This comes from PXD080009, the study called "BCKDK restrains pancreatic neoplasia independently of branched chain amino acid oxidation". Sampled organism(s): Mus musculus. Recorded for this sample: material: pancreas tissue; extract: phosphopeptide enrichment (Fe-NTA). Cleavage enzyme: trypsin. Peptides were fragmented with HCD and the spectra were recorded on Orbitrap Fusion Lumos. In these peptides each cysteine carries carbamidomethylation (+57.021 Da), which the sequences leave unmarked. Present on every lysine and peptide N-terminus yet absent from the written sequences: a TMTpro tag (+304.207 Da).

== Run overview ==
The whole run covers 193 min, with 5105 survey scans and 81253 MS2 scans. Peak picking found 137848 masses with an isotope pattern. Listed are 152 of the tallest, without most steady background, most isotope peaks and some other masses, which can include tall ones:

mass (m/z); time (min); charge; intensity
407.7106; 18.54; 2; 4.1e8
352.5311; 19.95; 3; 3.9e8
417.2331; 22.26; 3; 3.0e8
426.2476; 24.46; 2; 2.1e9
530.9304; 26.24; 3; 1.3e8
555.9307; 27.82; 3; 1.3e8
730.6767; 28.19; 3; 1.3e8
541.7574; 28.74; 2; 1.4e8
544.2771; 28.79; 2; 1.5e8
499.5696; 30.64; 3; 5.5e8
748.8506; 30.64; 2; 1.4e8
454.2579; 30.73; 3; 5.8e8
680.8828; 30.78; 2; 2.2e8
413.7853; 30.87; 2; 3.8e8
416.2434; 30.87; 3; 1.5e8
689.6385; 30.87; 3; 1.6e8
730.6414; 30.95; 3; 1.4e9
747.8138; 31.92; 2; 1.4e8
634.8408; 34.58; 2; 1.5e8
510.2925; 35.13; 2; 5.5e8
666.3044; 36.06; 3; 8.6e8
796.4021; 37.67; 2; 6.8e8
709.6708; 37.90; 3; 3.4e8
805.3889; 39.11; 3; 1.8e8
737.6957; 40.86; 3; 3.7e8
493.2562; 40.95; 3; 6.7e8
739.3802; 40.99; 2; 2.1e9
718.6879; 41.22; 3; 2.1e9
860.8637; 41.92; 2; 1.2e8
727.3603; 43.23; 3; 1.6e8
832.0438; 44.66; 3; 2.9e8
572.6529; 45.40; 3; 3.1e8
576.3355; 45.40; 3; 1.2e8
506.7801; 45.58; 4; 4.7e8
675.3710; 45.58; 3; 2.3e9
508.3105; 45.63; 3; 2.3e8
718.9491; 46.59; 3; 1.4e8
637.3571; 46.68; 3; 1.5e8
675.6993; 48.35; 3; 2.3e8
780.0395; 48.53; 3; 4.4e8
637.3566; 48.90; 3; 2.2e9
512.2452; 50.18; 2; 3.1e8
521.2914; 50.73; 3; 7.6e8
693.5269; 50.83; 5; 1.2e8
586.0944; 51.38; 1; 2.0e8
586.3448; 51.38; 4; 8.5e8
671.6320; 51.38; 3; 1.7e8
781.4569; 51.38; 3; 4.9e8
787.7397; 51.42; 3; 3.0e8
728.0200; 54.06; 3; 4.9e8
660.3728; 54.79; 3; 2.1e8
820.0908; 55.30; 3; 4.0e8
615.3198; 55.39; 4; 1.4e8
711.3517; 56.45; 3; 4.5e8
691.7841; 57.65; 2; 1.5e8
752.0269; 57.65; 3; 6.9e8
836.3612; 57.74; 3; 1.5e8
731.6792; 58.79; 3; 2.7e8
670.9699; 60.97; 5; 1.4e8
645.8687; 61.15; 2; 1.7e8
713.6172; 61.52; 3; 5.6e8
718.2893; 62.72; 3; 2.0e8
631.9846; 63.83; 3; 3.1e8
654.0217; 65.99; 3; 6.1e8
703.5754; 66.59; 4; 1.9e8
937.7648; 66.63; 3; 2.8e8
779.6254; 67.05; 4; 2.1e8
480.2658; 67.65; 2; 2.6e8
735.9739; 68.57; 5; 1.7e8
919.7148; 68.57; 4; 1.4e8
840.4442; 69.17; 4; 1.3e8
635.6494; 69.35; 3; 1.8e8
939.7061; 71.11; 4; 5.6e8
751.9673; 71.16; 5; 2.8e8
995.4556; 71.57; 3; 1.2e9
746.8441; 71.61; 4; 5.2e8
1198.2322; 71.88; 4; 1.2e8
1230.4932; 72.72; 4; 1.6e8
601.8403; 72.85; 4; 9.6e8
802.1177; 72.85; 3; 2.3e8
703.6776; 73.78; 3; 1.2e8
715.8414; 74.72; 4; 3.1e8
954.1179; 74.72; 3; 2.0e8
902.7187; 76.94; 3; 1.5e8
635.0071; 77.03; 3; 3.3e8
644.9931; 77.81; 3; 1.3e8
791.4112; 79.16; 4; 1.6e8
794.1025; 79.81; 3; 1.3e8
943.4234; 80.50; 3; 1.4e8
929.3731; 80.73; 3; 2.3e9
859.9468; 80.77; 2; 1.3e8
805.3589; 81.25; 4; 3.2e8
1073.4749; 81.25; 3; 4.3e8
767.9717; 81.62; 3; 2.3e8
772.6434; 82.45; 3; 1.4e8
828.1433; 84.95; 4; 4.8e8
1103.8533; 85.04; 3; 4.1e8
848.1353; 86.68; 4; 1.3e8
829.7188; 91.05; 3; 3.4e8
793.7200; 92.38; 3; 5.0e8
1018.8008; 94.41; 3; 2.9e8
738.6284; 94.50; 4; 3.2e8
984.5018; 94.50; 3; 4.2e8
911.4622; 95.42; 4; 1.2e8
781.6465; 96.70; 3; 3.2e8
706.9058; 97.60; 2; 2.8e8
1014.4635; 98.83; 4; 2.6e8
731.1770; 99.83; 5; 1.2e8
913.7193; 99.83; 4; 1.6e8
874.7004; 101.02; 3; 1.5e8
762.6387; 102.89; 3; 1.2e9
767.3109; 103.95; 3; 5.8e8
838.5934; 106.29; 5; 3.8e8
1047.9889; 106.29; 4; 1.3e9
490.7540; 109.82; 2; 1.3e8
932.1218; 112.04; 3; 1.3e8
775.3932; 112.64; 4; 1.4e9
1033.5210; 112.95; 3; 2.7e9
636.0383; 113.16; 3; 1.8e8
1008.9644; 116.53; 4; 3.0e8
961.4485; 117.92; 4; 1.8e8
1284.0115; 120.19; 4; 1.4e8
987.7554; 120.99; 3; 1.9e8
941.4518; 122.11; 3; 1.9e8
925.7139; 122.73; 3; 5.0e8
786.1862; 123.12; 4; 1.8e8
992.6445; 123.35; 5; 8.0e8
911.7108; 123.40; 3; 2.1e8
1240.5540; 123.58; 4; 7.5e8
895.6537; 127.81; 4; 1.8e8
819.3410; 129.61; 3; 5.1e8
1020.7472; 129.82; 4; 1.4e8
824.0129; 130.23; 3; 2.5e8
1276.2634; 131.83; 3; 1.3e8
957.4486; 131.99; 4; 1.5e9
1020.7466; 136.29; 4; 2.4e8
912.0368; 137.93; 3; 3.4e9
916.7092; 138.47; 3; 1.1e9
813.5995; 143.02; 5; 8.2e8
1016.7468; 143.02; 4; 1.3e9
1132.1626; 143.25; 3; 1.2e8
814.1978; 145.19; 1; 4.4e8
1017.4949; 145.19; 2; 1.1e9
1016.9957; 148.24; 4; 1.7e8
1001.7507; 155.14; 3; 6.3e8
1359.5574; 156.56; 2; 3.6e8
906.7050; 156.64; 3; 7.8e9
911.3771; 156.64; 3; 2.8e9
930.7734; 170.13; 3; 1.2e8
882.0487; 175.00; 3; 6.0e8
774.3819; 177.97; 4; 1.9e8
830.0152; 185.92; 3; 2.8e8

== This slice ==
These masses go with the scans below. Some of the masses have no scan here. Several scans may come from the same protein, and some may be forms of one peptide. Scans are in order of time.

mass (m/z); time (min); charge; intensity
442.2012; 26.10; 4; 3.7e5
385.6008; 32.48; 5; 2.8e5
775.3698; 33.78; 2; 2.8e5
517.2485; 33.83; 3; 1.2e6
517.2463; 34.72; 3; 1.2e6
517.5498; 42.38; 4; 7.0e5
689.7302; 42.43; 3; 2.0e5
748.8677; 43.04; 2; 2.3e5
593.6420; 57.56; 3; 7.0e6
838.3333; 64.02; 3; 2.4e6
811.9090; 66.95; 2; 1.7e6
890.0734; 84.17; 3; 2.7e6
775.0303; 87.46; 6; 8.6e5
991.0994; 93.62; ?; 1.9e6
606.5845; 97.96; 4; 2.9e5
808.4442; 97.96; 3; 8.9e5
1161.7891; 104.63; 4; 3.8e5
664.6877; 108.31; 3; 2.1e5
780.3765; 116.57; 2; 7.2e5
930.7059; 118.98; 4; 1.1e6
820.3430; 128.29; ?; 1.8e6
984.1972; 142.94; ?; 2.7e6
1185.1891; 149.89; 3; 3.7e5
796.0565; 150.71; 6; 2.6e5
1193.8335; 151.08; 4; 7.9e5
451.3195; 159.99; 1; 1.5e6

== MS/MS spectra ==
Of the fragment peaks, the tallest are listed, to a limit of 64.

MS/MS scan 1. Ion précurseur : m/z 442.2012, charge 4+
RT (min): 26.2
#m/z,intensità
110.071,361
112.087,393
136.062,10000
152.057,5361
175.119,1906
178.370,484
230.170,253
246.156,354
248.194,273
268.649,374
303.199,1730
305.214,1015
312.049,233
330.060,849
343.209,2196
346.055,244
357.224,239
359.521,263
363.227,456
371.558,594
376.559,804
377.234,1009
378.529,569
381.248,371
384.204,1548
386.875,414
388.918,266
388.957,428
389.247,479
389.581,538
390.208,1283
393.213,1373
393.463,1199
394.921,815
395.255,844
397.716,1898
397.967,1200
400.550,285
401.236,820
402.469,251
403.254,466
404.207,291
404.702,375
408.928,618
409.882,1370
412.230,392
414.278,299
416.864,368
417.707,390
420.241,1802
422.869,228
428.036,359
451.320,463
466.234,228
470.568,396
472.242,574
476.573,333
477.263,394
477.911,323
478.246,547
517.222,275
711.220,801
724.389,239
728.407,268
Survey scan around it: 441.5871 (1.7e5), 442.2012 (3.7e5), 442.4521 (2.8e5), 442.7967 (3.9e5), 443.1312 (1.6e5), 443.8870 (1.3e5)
Fragment ions: [(175.119, "y1"), (246.156, "y2"), (343.209, "y3"), (420.241, "b1"), (477.263, "b2"), (412.230, "y4-H3PO4"), (417.707, "precursor-H3PO4(4+)"), (110.071, "Imm-H"), (112.087, "Imm-R-NH3"), (305.214, "tag ion")]
Ranked matches:
#1 DGHRYS[Phospho]RS[Phospho]PAR: 50%
#2 DGHRY[Phospho]SRS[Phospho]PAR: 35%
Protein: CLK4-associating serine/arginine rich protein (Clasrp, Q8CFC7)

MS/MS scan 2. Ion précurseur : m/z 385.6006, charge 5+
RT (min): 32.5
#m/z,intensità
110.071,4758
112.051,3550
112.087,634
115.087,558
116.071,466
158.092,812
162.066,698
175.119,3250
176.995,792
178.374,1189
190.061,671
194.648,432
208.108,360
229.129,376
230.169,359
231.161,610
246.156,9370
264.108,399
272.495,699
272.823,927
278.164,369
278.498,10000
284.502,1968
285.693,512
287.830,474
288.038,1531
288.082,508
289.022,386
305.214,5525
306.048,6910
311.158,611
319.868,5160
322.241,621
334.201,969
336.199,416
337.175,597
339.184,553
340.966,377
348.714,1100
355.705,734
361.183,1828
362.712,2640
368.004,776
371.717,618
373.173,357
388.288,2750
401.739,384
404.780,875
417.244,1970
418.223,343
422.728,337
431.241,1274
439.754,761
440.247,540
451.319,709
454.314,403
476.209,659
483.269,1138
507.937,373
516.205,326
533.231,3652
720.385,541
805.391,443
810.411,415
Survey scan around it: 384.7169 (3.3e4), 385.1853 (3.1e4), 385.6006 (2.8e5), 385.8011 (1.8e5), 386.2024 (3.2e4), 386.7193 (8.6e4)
Fragment ions: [(175.119, "y1"), (246.156, "y2"), (361.183, "y3"), (476.209, "y4"), (533.231, "y5"), (483.269, "y6(2+)"), (231.161, "b1(2+)"), (158.092, "y1-NH3"), (229.129, "y2-NH3"), (516.205, "y5-NH3"), (334.201, "b3-H3PO4(2+)"), (362.712, "b4-H3PO4(2+)"), (431.241, "b5-H3PO4(2+)"), (288.082, "internal GDD"), (720.385, "internal KGDD"), (110.071, "Imm-H"), (112.087, "Imm-R-NH3"), (305.214, "tag ion")]
Ranked matches:
#1 RHS[Phospho]GHKGDDAR: 99%
Protein: Pre-mRNA-splicing factor CWC22 homolog (Cwc22, Q8C5N3)

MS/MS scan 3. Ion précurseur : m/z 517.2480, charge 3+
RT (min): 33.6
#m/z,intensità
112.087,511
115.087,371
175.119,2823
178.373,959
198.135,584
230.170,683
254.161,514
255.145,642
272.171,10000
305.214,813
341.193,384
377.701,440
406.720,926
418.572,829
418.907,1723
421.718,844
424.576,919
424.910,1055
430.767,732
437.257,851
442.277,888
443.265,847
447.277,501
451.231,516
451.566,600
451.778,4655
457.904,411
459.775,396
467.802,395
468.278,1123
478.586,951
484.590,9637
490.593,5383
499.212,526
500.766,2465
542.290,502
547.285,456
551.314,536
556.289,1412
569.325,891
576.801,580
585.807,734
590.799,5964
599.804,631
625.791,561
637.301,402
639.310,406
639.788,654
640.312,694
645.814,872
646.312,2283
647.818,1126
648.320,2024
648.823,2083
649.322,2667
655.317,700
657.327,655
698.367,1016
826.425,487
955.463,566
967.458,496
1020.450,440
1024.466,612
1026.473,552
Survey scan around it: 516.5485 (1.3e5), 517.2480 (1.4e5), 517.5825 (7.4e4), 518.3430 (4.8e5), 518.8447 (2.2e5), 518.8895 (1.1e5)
Fragment ions: [(175.119, "y1"), (272.171, "y2"), (468.278, "b1"), (569.325, "b2"), (698.367, "b3"), (826.425, "b4"), (955.463, "b5"), (556.289, "b6(2+)"), (639.788, "b7(2+)"), (254.161, "y2-H2O"), (255.145, "y2-NH3"), (341.193, "y3-H3PO4"), (377.701, "y6-H3PO4(2+)"), (551.314, "b2-H2O"), (547.285, "b6-H2O(2+)"), (590.799, "b7-H3PO4(2+)"), (484.590, "precursor-H3PO4(3+)"), (112.087, "Imm-R-NH3"), (305.214, "tag ion")]
Ranked matches:
#1 YTEQERS[Phospho]PR: 99%
Protein: Pre-mRNA-splicing factor CWC22 homolog (Cwc22, Q8C5N3)

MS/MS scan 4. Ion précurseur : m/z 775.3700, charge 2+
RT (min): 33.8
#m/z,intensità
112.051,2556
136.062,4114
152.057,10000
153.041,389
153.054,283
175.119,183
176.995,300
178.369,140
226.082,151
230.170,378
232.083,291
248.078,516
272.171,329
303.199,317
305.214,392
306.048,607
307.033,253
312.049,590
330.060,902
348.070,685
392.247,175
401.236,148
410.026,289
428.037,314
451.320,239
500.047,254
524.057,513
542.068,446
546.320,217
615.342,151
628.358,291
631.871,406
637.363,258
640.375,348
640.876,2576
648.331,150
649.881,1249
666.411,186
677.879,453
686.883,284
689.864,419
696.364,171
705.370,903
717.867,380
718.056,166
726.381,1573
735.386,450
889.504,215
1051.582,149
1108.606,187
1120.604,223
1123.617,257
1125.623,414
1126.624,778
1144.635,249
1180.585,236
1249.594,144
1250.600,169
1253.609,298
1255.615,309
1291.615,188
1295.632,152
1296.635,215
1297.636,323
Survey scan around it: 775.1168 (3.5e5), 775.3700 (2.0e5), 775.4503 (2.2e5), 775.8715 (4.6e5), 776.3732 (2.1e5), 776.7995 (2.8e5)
Fragment ions: [(175.119, "y1"), (272.171, "y2"), (1180.585, "b7-H3PO4"), (726.381, "precursor-H3PO4(2+)"), (305.214, "tag ion")]
Ranked matches:
#1 YTEQERS[Phospho]PR: 85%
Protein: Pre-mRNA-splicing factor CWC22 homolog (Cwc22, Q8C5N3)

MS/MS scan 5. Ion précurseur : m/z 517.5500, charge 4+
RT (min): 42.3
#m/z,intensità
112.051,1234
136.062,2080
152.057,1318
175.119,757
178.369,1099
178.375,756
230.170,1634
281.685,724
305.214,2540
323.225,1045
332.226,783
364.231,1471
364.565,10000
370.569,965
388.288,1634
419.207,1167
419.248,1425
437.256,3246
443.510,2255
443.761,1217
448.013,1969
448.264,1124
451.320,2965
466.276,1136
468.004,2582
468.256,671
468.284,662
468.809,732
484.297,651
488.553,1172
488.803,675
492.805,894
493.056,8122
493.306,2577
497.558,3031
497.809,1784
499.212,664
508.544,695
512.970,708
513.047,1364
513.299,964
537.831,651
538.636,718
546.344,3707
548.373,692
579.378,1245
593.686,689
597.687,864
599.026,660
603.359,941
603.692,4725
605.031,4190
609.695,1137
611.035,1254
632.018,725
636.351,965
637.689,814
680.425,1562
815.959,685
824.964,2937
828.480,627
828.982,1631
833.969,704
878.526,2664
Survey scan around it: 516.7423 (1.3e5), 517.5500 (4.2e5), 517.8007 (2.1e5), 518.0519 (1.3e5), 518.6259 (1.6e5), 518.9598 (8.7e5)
Fragment ions: [(451.320, "y1"), (579.378, "y2"), (680.425, "y3"), (878.526, "y5"), (281.685, "y2-NH3(2+)"), (546.344, "b4-H3PO4(2+)"), (493.056, "precursor-H3PO4(4+)"), (513.047, "precursor-H2O(4+)"), (513.299, "precursor-NH3(4+)"), (305.214, "tag ion"), (493.306, "precursor-H3PO4(4+) iso1")]
Ranked matches:
#1 REKS[Phospho]PTTQK: 99%
Protein: Pre-mRNA-splicing factor CWC22 homolog (Cwc22, Q8C5N3)

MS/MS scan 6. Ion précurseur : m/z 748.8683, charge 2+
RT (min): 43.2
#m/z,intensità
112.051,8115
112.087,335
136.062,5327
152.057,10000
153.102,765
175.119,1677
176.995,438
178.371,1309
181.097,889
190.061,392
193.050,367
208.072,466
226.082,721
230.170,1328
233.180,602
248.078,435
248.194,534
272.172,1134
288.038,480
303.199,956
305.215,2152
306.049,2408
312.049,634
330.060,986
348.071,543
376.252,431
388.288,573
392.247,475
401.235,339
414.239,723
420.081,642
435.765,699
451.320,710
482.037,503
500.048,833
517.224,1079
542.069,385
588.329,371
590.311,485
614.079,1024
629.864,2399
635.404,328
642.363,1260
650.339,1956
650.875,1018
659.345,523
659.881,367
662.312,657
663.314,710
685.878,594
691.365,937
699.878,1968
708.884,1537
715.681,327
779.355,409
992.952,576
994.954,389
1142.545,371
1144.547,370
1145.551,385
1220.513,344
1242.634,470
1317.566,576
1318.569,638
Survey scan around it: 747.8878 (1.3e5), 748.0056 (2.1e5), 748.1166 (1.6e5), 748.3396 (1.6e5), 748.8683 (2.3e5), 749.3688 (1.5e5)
Fragment ions: [(451.320, "y1"), (392.247, "b1"), (590.311, "b3-H3PO4"), (699.878, "precursor-H3PO4(2+)"), (305.215, "tag ion")]
Ranked matches:
#1 SES[Phospho]PTCK: 35%
Protein: FXYD domain-containing ion transport regulator 7 (Fxyd7, P59648), if the peptide is right

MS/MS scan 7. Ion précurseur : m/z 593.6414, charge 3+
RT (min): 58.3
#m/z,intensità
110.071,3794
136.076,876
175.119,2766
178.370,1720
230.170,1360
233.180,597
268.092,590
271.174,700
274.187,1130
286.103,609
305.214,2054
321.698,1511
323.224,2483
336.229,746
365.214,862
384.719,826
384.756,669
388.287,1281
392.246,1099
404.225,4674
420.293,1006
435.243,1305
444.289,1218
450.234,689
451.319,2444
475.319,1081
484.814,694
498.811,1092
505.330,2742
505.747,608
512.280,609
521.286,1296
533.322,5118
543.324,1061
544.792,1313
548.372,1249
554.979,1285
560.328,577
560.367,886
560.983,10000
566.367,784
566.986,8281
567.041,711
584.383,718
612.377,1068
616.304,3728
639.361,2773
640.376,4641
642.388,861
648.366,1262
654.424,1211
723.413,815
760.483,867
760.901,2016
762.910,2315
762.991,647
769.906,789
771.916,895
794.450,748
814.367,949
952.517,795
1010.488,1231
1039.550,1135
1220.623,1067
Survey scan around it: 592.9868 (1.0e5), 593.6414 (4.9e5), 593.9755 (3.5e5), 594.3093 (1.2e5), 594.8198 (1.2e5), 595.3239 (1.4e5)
Fragment ions: [(175.119, "y1"), (404.225, "y3"), (616.304, "y5"), (336.229, "b3(2+)"), (384.756, "b4(2+)"), (498.811, "b6(2+)"), (814.367, "y7-H3PO4"), (1010.488, "y9-H3PO4"), (505.747, "y9-H3PO4(2+)"), (1220.623, "y11-H3PO4"), (271.174, "b2-NH3(2+)"), (654.424, "b3-NH3"), (533.322, "b7-H3PO4(2+)"), (639.361, "b9-H3PO4(2+)"), (560.983, "precursor-H3PO4(3+)"), (305.214, "tag ion")]
Ranked matches:
#1 RPLPVES[Phospho]PDTQR: 99%
Protein: Krueppel-like factor 3 (Klf3, Q60980)

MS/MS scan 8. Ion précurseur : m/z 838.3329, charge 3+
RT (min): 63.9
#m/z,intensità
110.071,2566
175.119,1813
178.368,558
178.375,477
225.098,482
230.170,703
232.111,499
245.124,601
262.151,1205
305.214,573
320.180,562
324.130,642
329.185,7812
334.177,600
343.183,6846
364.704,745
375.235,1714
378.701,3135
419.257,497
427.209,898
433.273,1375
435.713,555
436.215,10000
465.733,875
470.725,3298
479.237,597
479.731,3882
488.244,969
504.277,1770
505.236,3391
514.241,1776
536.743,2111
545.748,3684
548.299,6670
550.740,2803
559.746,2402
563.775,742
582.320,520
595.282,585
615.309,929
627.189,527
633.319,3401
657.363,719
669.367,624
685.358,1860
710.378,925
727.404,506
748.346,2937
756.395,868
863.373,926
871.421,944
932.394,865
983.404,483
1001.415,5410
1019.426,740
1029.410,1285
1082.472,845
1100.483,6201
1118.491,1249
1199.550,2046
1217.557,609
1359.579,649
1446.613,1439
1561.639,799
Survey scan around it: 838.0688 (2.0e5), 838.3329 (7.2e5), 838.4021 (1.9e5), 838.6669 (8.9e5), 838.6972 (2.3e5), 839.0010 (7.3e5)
Fragment ions: [(175.119, "y1"), (262.151, "y2"), (375.235, "y3"), (504.277, "y4"), (633.319, "y5"), (748.346, "y6"), (863.373, "y7"), (433.273, "b1"), (548.299, "b2"), (685.358, "b3"), (343.183, "b3(2+)"), (756.395, "b4"), (378.701, "b4(2+)"), (871.421, "b5"), (436.215, "b5(2+)"), (245.124, "y2-NH3"), (615.309, "y5-H2O"), (932.394, "y8-H3PO4"), (1019.426, "y9-H3PO4"), (1118.491, "y10-H3PO4"), (559.746, "y10-H3PO4(2+)"), (1217.557, "y11-H3PO4"), (334.177, "b3-H2O(2+)"), (427.209, "b5-H2O(2+)"), (470.725, "b6-H3PO4(2+)"), (1100.483, "b7-H3PO4"), (550.740, "b7-H3PO4(2+)"), (1199.550, "b8-H3PO4"), (657.363, "a3"), (324.130, "internal DHA"), (110.071, "Imm-H"), (305.214, "tag ion")]
Ranked matches:
#1 QDHADS[Phospho]CVVSS[Phospho]DDEELSR: 75%
#2 QDHADS[Phospho]CVVS[Phospho]SDDEELSR: 25%
Protein: E3 ubiquitin-protein ligase RNF4 (Rnf4, Q9QZS2)

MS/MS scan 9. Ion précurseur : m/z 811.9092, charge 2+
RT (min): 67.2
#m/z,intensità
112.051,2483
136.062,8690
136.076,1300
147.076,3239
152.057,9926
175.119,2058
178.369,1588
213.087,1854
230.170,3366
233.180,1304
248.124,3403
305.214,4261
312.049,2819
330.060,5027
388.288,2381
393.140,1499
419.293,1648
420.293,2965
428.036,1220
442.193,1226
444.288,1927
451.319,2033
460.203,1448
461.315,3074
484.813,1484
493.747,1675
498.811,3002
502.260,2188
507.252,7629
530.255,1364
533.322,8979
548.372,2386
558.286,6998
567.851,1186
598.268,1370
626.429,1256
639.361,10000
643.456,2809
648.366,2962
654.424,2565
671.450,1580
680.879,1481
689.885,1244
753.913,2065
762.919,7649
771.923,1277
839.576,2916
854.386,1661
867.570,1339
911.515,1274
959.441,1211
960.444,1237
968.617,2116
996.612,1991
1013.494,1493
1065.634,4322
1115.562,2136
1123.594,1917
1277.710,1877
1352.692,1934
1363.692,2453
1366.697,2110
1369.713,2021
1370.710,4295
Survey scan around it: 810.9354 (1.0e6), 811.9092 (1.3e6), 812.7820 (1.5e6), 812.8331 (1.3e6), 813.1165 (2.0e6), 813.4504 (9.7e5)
Relative to scan 7, the neutral mass is about 156.10 Da lighter. The peaks in common include that scan's b6(2+). Shifted by that mass: that scan's y3 to 248.124 (y2 here), y5 to 460.203 (y4 here).
Fragment ions: [(147.076, "y1"), (248.124, "y2"), (460.203, "y4"), (461.315, "b1"), (671.450, "b3"), (867.570, "b5"), (996.612, "b6"), (498.811, "b6(2+)"), (442.193, "y4-H2O"), (854.386, "y8-H3PO4"), (654.424, "b3-NH3"), (1065.634, "b7-H3PO4"), (533.322, "b7-H3PO4(2+)"), (1277.710, "b9-H3PO4"), (639.361, "b9-H3PO4(2+)"), (689.885, "b10-H3PO4(2+)"), (643.456, "a3"), (839.576, "a5"), (968.617, "a6"), (762.919, "precursor-H3PO4(2+)"), (305.214, "tag ion")]
Ranked matches:
#1 RPLPVES[Phospho]PDTQ: 99%
Protein: Krueppel-like factor 3 (Klf3, Q60980)

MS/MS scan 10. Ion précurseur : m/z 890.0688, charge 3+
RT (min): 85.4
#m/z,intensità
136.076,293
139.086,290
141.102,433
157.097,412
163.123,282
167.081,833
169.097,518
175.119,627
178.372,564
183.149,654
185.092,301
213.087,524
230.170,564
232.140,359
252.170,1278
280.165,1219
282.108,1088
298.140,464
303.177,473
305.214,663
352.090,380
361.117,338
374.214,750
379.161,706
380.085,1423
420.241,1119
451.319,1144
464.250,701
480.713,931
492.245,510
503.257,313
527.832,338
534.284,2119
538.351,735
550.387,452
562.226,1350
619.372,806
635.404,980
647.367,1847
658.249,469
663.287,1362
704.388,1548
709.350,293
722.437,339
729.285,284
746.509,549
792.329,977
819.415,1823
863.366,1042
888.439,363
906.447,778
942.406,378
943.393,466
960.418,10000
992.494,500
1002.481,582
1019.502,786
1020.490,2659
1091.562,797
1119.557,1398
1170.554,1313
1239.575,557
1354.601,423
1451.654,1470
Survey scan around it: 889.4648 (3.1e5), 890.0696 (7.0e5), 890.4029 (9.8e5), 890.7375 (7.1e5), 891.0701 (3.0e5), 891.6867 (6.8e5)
Fragment ions: [(175.119, "y1"), (232.140, "y2"), (303.177, "y3"), (374.214, "y4"), (503.257, "y5"), (663.287, "y6"), (792.329, "y7"), (863.366, "y8"), (960.418, "y9"), (480.713, "y9(2+)"), (1170.554, "y11"), (420.241, "b1"), (534.284, "b2"), (647.367, "b3"), (704.388, "b4"), (1019.502, "b7"), (942.406, "y9-H2O"), (943.393, "y9-NH3"), (1239.575, "y12-H3PO4"), (1354.601, "y13-H3PO4"), (1451.654, "y14-H3PO4"), (888.439, "b6-NH3"), (1002.481, "b7-NH3"), (619.372, "a3"), (141.102, "internal PA-CO"), (169.097, "internal PA"), (185.092, "internal PD-CO"), (213.087, "internal PD"), (298.140, "internal PAE"), (361.117, "internal AEC"), (380.085, "internal PDS[Phospho]"), (658.249, "internal PAECEA"), (305.214, "tag ion")]
Ranked matches:
#1 DNLGNSNVPDS[Phospho]PIPAECEAAGR as its M+1 isotope: 65%
#2 DNLGN[Deamidated]S[Phospho]NVPDSPIPAECEAAGR: 25%
Protein: Melanoma inhibitory activity protein 2 (Mia2, Q91ZV0)

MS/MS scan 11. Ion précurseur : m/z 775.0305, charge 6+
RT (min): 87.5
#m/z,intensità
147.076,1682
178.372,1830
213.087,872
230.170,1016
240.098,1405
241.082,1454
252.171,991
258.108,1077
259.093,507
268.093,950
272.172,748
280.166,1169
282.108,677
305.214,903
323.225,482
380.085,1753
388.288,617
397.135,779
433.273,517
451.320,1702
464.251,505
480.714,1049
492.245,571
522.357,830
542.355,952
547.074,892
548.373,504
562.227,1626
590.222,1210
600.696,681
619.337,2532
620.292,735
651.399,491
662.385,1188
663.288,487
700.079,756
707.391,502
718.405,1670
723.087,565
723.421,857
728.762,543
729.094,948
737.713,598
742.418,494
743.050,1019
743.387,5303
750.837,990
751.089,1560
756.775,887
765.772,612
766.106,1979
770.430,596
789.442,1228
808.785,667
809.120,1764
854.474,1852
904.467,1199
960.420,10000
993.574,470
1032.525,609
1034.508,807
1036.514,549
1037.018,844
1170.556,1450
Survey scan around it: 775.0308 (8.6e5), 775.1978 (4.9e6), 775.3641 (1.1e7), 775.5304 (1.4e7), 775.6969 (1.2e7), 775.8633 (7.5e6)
Fragment ions: [(663.288, "y6"), (960.420, "y9"), (480.714, "y9(2+)"), (1170.556, "y11"), (620.292, "y12-H3PO4(2+)"), (305.214, "tag ion")]
Ranked matches:
#1 VDGPVPSEMESSGNGTKDNLGNSNVPDS[Phospho]PIPAECEAAGR as its M+2 isotope: 55%
Protein: Melanoma inhibitory activity protein 2 (Mia2, Q91ZV0), if the peptide is right

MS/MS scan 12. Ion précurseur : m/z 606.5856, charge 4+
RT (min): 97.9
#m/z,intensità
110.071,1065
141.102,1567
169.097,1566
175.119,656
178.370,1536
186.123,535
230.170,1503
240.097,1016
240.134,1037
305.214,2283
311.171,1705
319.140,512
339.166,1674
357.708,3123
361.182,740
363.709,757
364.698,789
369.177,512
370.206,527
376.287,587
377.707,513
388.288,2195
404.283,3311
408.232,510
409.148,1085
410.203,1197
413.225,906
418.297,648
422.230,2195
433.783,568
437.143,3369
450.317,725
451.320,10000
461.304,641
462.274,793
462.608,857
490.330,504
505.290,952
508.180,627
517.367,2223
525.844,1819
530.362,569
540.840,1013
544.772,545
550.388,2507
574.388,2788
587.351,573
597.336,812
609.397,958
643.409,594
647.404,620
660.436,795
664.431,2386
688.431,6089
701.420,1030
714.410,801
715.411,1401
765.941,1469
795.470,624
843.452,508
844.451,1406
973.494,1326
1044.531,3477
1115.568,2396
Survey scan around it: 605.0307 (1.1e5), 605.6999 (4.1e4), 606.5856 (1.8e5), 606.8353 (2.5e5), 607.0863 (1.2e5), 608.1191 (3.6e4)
Fragment ions: [(451.320, "y1"), (550.388, "y2"), (664.431, "y3"), (795.470, "y4"), (404.283, "b1"), (517.367, "b2"), (574.388, "b3"), (688.431, "b4"), (609.397, "b6(2+)"), (647.404, "y3-NH3"), (701.420, "b8-H3PO4(2+)"), (765.941, "b9-H3PO4(2+)"), (376.287, "a1"), (660.436, "a4"), (305.214, "tag ion")]
Ranked matches:
#1 VLGNPKS[Phospho]DEMNVK: 99%
Protein: Isoform Smooth muscle of Myosin light polypeptide 6 (Myl6, Q60605-2) (or a close relative)

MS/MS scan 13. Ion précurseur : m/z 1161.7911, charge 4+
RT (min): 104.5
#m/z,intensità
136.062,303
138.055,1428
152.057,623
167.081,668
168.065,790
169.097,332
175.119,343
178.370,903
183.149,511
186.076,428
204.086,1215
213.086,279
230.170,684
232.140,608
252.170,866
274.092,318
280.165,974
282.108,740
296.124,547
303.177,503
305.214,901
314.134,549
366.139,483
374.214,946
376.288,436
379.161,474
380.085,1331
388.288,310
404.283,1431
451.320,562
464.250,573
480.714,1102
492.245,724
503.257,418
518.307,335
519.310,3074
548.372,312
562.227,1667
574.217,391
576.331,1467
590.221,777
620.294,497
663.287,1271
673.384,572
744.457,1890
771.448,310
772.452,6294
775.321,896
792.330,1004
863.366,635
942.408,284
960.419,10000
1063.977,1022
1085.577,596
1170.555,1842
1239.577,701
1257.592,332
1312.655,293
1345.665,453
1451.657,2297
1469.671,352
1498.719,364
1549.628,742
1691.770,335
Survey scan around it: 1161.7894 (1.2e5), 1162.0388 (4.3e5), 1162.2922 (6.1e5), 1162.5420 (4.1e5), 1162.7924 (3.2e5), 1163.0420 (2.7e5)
Fragment ions: [(175.119, "y1"), (232.140, "y2"), (303.177, "y3"), (374.214, "y4"), (503.257, "y5"), (663.287, "y6"), (792.330, "y7"), (863.366, "y8"), (960.419, "y9"), (480.714, "y9(2+)"), (1170.555, "y11"), (1549.628, "y14"), (775.321, "y14(2+)"), (404.283, "b1"), (519.310, "b2"), (576.331, "b3"), (673.384, "b4"), (772.452, "b5"), (1085.577, "b8"), (1345.665, "b10"), (1691.770, "b14"), (1312.655, "b20(2+)"), (1498.719, "b24(2+)"), (942.408, "y9-H2O"), (1239.577, "y12-H3PO4"), (620.294, "y12-H3PO4(2+)"), (1451.657, "y14-H3PO4"), (376.288, "a1"), (744.457, "a5"), (169.097, "internal PA"), (213.086, "internal PD"), (296.124, "internal PSE-H2O"), (314.134, "internal PSE"), (380.085, "internal PDS[Phospho]"), (574.217, "internal PSEME"), (590.221, "internal PDS[Phospho]PI"), (305.214, "tag ion")]
Ranked matches:
#1 VDGPVPSEMESSGN[Deamidated]GTKDNLGNSNVPDS[Phospho]PIPAECEAAGR: 80%
Protein: Melanoma inhibitory activity protein 2 (Mia2, Q91ZV0), if the peptide is right

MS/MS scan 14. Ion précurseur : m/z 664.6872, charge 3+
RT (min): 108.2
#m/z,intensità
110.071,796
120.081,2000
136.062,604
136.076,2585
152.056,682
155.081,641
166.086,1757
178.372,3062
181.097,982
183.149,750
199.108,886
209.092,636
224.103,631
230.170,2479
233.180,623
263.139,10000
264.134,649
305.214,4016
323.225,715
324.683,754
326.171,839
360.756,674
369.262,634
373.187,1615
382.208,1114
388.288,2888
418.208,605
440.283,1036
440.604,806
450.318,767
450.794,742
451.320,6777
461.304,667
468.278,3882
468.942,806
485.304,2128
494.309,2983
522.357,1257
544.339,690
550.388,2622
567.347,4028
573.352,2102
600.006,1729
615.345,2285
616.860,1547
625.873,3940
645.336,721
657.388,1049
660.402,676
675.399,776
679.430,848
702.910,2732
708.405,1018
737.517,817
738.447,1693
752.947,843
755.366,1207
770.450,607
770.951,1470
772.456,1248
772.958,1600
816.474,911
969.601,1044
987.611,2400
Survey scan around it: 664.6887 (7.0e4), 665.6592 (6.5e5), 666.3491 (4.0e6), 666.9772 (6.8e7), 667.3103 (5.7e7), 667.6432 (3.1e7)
Fragment ions: [(166.086, "y1"), (263.139, "y2"), (737.517, "b1"), (369.262, "b1(2+)"), (450.794, "b2(2+)"), (987.611, "b3"), (494.309, "b3(2+)"), (373.187, "y3-H2O"), (969.601, "b3-H2O"), (485.304, "b3-H2O(2+)"), (625.873, "b6-H3PO4(2+)"), (702.910, "b8-H3PO4(2+)"), (816.474, "b10-H3PO4(2+)"), (382.208, "internal PGVQ"), (120.081, "Imm-F"), (136.076, "Imm-Y"), (305.214, "tag ion")]
Ranked matches:
#1 KYSPPS[Phospho]PGVQPF: 98%
Protein: Krueppel-like factor 3 (Klf3, Q60980)

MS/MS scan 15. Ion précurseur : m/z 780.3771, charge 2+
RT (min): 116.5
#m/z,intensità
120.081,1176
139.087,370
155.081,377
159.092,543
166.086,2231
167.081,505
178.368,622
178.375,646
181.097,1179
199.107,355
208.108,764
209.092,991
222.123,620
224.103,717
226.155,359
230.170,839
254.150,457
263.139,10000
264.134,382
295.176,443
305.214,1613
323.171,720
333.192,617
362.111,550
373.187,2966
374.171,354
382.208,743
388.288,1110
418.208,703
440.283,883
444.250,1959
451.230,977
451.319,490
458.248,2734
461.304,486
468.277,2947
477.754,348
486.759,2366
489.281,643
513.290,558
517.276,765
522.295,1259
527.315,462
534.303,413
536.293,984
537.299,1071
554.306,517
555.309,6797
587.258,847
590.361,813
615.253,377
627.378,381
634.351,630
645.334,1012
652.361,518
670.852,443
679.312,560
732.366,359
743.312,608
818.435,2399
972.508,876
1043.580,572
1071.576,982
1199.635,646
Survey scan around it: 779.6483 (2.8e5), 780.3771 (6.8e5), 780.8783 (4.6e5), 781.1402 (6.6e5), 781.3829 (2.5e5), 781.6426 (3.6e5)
Against scan 14, the neutral mass is about 432.30 Da lighter. Shared peaks include scan 14's y1 and y2. Shifted by that mass: scan 14's b3 to 555.309 (b2 here).
Fragment ions: [(166.086, "y1"), (263.139, "y2"), (468.277, "b1"), (555.309, "b2"), (652.361, "b3"), (373.187, "y3-H2O"), (374.171, "y3-NH3"), (537.299, "b2-H2O"), (634.351, "b3-H2O"), (818.435, "b5-H3PO4"), (972.508, "b7-H3PO4"), (1071.576, "b8-H3PO4"), (1199.635, "b9-H3PO4"), (440.283, "a1"), (527.315, "a2"), (155.081, "internal PG"), (254.150, "internal PGV"), (362.111, "internal PPS[Phospho]"), (382.208, "internal PGVQ"), (615.253, "internal PPS[Phospho]PGV"), (120.081, "Imm-F"), (305.214, "tag ion")]
Ranked matches:
#1 YSPPS[Phospho]PGVQPF: 99%
Protein: Krueppel-like factor 3 (Klf3, Q60980)

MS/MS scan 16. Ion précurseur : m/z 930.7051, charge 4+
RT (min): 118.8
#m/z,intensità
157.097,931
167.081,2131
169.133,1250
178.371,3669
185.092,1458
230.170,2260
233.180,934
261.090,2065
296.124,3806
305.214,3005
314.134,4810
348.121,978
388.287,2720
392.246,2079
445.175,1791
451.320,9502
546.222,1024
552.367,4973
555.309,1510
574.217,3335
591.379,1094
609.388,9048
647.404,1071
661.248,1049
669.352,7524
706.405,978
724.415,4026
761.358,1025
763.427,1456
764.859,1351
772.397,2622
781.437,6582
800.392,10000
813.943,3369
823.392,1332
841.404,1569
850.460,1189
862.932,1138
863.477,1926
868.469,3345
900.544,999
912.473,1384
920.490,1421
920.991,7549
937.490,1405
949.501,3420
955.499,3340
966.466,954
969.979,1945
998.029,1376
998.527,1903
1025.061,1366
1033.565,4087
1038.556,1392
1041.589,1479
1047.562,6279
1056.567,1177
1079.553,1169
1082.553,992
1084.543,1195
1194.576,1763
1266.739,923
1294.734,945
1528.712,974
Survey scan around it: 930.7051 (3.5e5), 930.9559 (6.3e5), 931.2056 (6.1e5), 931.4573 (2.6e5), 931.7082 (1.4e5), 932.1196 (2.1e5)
Fragment ions: [(451.320, "y1"), (552.367, "y2"), (609.388, "y3"), (724.415, "y4"), (781.437, "y5"), (868.469, "y6"), (955.499, "y7"), (1084.543, "y8"), (1528.712, "y12"), (764.859, "y12(2+)"), (392.246, "b1"), (555.309, "b2"), (669.352, "b3"), (800.392, "b4"), (862.932, "b9(2+)"), (912.473, "b10(2+)"), (969.979, "b11(2+)"), (591.379, "y3-H2O"), (706.405, "y4-H2O"), (763.427, "y5-H2O"), (850.460, "y6-H2O"), (937.490, "y7-H2O"), (966.466, "b6-H3PO4"), (1079.553, "b7-H3PO4"), (1194.576, "b8-H3PO4"), (813.943, "b9-H3PO4(2+)"), (863.477, "b10-H3PO4(2+)"), (920.991, "b11-H3PO4(2+)"), (949.501, "b12-H3PO4(2+)"), (998.029, "b13-H3PO4(2+)"), (1047.562, "b14-H3PO4(2+)"), (772.397, "a4"), (157.097, "internal PS-CO"), (167.081, "internal PS-H2O"), (185.092, "internal PS"), (261.090, "internal EM"), (296.124, "internal PSE-H2O"), (314.134, "internal PSE"), (348.121, "internal SEM"), (445.175, "internal PSEM"), (574.217, "internal PSEME"), (647.404, "internal DKV"), (661.248, "internal PSEMES"), (305.214, "tag ion"), (998.527, "b13-H3PO4(2+) iso1")]
Ranked matches:
#1 SYNMPS[Phospho]LDKVDGPVPSEMESSGN[Deamidated]GTK: 90%
Protein: Melanoma inhibitory activity protein 2 (Mia2, Q91ZV0)

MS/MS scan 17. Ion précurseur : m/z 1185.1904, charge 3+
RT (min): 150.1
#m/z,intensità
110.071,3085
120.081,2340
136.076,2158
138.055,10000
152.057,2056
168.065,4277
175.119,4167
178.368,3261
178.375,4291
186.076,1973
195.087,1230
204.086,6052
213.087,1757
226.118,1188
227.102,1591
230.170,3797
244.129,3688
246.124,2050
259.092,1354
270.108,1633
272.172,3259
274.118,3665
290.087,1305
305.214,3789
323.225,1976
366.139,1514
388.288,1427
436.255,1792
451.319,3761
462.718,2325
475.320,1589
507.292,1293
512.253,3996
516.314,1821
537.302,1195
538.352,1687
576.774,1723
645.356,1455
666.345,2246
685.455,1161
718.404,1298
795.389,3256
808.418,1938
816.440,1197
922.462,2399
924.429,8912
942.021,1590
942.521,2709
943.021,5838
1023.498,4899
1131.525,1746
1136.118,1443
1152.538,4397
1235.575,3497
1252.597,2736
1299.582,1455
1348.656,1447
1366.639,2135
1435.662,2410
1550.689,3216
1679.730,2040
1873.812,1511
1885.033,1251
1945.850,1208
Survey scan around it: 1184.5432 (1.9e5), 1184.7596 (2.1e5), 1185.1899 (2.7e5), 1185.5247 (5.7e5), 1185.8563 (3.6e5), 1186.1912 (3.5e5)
Fragment ions: [(175.119, "y1"), (516.314, "y4"), (645.356, "y5"), (808.418, "y6"), (922.462, "y7"), (1252.597, "y10"), (1366.639, "y11"), (436.255, "b1"), (537.302, "b2"), (666.345, "b3"), (795.389, "b4"), (924.429, "b5"), (1023.498, "b6"), (1152.538, "b7"), (1299.582, "b8"), (1235.575, "y10-NH3"), (1435.662, "y12-H3PO4"), (1550.689, "y13-H3PO4"), (1679.730, "y14-H3PO4"), (1873.812, "y16-H3PO4"), (1348.656, "b9-CH4SO"), (110.071, "Imm-H"), (136.076, "Imm-Y"), (305.214, "tag ion")]
Ranked matches:
#1 MTEEEVEM[Oxidation]LVAGHEDS[Phospho]NGCINYEELVR: 99%
Protein: Isoform Smooth muscle of Myosin light polypeptide 6 (Myl6, Q60605-2) (or a close relative)

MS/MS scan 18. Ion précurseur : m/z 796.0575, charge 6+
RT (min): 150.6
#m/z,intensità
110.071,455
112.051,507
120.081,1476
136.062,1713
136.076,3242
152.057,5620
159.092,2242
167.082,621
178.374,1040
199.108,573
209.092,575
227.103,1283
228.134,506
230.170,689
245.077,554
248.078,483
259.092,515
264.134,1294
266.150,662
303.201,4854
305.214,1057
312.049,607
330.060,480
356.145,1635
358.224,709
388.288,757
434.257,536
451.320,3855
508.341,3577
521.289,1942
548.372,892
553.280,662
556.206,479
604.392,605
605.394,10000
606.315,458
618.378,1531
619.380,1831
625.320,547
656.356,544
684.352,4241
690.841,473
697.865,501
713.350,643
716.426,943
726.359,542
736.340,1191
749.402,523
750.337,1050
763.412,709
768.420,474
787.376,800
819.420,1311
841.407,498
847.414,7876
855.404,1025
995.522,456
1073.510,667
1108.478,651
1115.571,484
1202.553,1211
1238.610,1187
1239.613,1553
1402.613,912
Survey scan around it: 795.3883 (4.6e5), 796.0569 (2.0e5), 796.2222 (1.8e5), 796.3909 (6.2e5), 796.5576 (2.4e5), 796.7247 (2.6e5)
Fragment ions: [(451.320, "y1"), (508.341, "y2"), (605.394, "y3"), (303.201, "y3(2+)"), (521.289, "b2"), (684.352, "b3"), (847.414, "b4"), (1073.510, "b6"), (1202.553, "b7"), (716.426, "y4-NH3"), (1402.613, "b9-H3PO4"), (656.356, "a3"), (819.420, "a4"), (199.108, "internal PE-CO"), (209.092, "internal PE-H2O"), (227.103, "internal PE"), (228.134, "internal VQ"), (259.092, "internal EE"), (356.145, "internal PEE"), (553.280, "internal PPLMN"), (110.071, "Imm-H"), (136.076, "Imm-Y"), (305.214, "tag ion")]
Ranked matches:
#1 TDYYPEEMS[Phospho]PPLMNPVS[Phospho]PPQALLQENHPSVIVQPGK: 70%
#2 TDYYPEEMS[Phospho]PPLMNPVSPPQALLQENHPS[Phospho]VIVQPGK: 20%
Protein: Krueppel-like factor 3 (Klf3, Q60980)

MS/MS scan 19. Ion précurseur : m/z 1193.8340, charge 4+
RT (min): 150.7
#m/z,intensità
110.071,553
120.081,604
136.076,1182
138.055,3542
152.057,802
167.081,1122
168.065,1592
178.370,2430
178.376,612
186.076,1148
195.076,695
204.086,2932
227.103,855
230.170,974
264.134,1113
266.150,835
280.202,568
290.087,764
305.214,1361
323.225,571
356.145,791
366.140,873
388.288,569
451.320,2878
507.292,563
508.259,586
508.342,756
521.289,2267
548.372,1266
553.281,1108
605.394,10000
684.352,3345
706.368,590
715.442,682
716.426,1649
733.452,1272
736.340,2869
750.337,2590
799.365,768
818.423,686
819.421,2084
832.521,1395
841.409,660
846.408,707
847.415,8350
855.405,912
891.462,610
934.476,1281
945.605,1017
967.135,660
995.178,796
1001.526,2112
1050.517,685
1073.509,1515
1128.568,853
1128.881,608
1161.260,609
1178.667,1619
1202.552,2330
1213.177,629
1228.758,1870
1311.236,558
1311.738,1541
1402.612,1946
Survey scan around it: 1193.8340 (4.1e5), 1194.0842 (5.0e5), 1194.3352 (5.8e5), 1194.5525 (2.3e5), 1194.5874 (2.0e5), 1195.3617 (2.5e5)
Fragment ions: [(451.320, "y1"), (508.342, "y2"), (605.394, "y3"), (733.452, "y4"), (832.521, "y5"), (945.605, "y6"), (1228.758, "y9"), (1178.667, "y19(2+)"), (521.289, "b2"), (684.352, "b3"), (847.415, "b4"), (1073.509, "b6"), (1202.552, "b7"), (715.442, "y4-H2O"), (716.426, "y4-NH3"), (1213.177, "y20-H3PO4(2+)"), (1311.236, "y22-H3PO4(2+)"), (1402.612, "b9-H3PO4"), (819.421, "a4"), (227.103, "internal PE"), (356.145, "internal PEE"), (507.292, "internal PPQAL"), (553.281, "internal PPLMN"), (110.071, "Imm-H"), (136.076, "Imm-Y"), (305.214, "tag ion"), (1311.738, "y22-H3PO4(2+) iso1")]
Ranked matches:
#1 TDYYPEEMS[Phospho]PPLMNPVS[Phospho]PPQALLQENHPSVIVQPGK as its M+1 isotope: 90%
Protein: Krueppel-like factor 3 (Klf3, Q60980)

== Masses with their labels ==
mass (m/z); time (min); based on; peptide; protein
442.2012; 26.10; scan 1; DGHRYS[Phospho]RS[Phospho]PAR (site uncertain); Clasrp
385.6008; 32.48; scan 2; RHS[Phospho]GHKGDDAR; Cwc22
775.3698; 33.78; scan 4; YTEQERS[Phospho]PR; Cwc22
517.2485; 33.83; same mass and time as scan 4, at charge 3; YTEQERS[Phospho]PR; Cwc22
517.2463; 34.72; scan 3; YTEQERS[Phospho]PR; Cwc22
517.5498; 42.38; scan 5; REKS[Phospho]PTTQK; Cwc22
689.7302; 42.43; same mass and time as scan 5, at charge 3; REKS[Phospho]PTTQK; Cwc22
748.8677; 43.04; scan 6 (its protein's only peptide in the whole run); SES[Phospho]PTCK (only a guess); Fxyd7, if the peptide is right (rests on one peptide)
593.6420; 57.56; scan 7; RPLPVES[Phospho]PDTQR; Klf3
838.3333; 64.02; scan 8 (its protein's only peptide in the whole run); QDHADS[Phospho]CVVSS[Phospho]DDEELSR (site uncertain); Rnf4 (rests on one peptide)
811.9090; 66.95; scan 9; RPLPVES[Phospho]PDTQ; Klf3
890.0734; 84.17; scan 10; DNLGNSNVPDS[Phospho]PIPAECEAAGR as its M+1 isotope (modification uncertain); Mia2
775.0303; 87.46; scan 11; VDGPVPSEMESSGNGTKDNLGNSNVPDS[Phospho]PIPAECEAAGR as its M+2 isotope (uncertain); Mia2, if the peptide is right
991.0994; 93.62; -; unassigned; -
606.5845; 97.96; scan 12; VLGNPKS[Phospho]DEMNVK; Myl6 (or a close relative)
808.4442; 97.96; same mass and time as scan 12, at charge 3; VLGNPKS[Phospho]DEMNVK; Myl6 (or a close relative)
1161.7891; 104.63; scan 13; VDGPVPSEMESSGN[Deamidated]GTKDNLGNSNVPDS[Phospho]PIPAECEAAGR (uncertain); Mia2, if the peptide is right
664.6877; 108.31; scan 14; KYSPPS[Phospho]PGVQPF; Klf3
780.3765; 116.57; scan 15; YSPPS[Phospho]PGVQPF; Klf3
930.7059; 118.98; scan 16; SYNMPS[Phospho]LDKVDGPVPSEMESSGN[Deamidated]GTK; Mia2
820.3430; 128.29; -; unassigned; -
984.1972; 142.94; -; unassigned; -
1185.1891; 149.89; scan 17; MTEEEVEM[Oxidation]LVAGHEDS[Phospho]NGCINYEELVR; Myl6 (or a close relative)
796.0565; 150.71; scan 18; TDYYPEEMS[Phospho]PPLMNPVS[Phospho]PPQALLQENHPSVIVQPGK (site uncertain); Klf3
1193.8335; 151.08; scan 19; TDYYPEEMS[Phospho]PPLMNPVS[Phospho]PPQALLQENHPSVIVQPGK as its M+1 isotope; Klf3
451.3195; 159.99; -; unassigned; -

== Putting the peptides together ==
- Scans 2, 3, 4 and 5: 3 peptides of Pre-mRNA-splicing factor CWC22 homolog (Cwc22, Q8C5N3). These scans cover residues 32-40, 860-870 and 900-908 of its 908 residues.
- Scans 7, 9, 14, 15, 18 and 19: 5 peptides of Krueppel-like factor 3 (Klf3, Q60980). These scans cover residues 105-116 and 207-254 of its 344 residues.
- Scans 10 and 16: 2 peptides of Melanoma inhibitory activity protein 2 (Mia2, Q91ZV0). These scans cover residues 1235-1282 of its 1396 residues. Scans 11 and 13 may belong here too.
- Scans 12 and 17: 2 peptides of Isoform Smooth muscle of Myosin light polypeptide 6 (Myl6, Q60605-2). These scans cover residues 51-63 and 120-146 of its 151 residues. Each could also come from a close relative.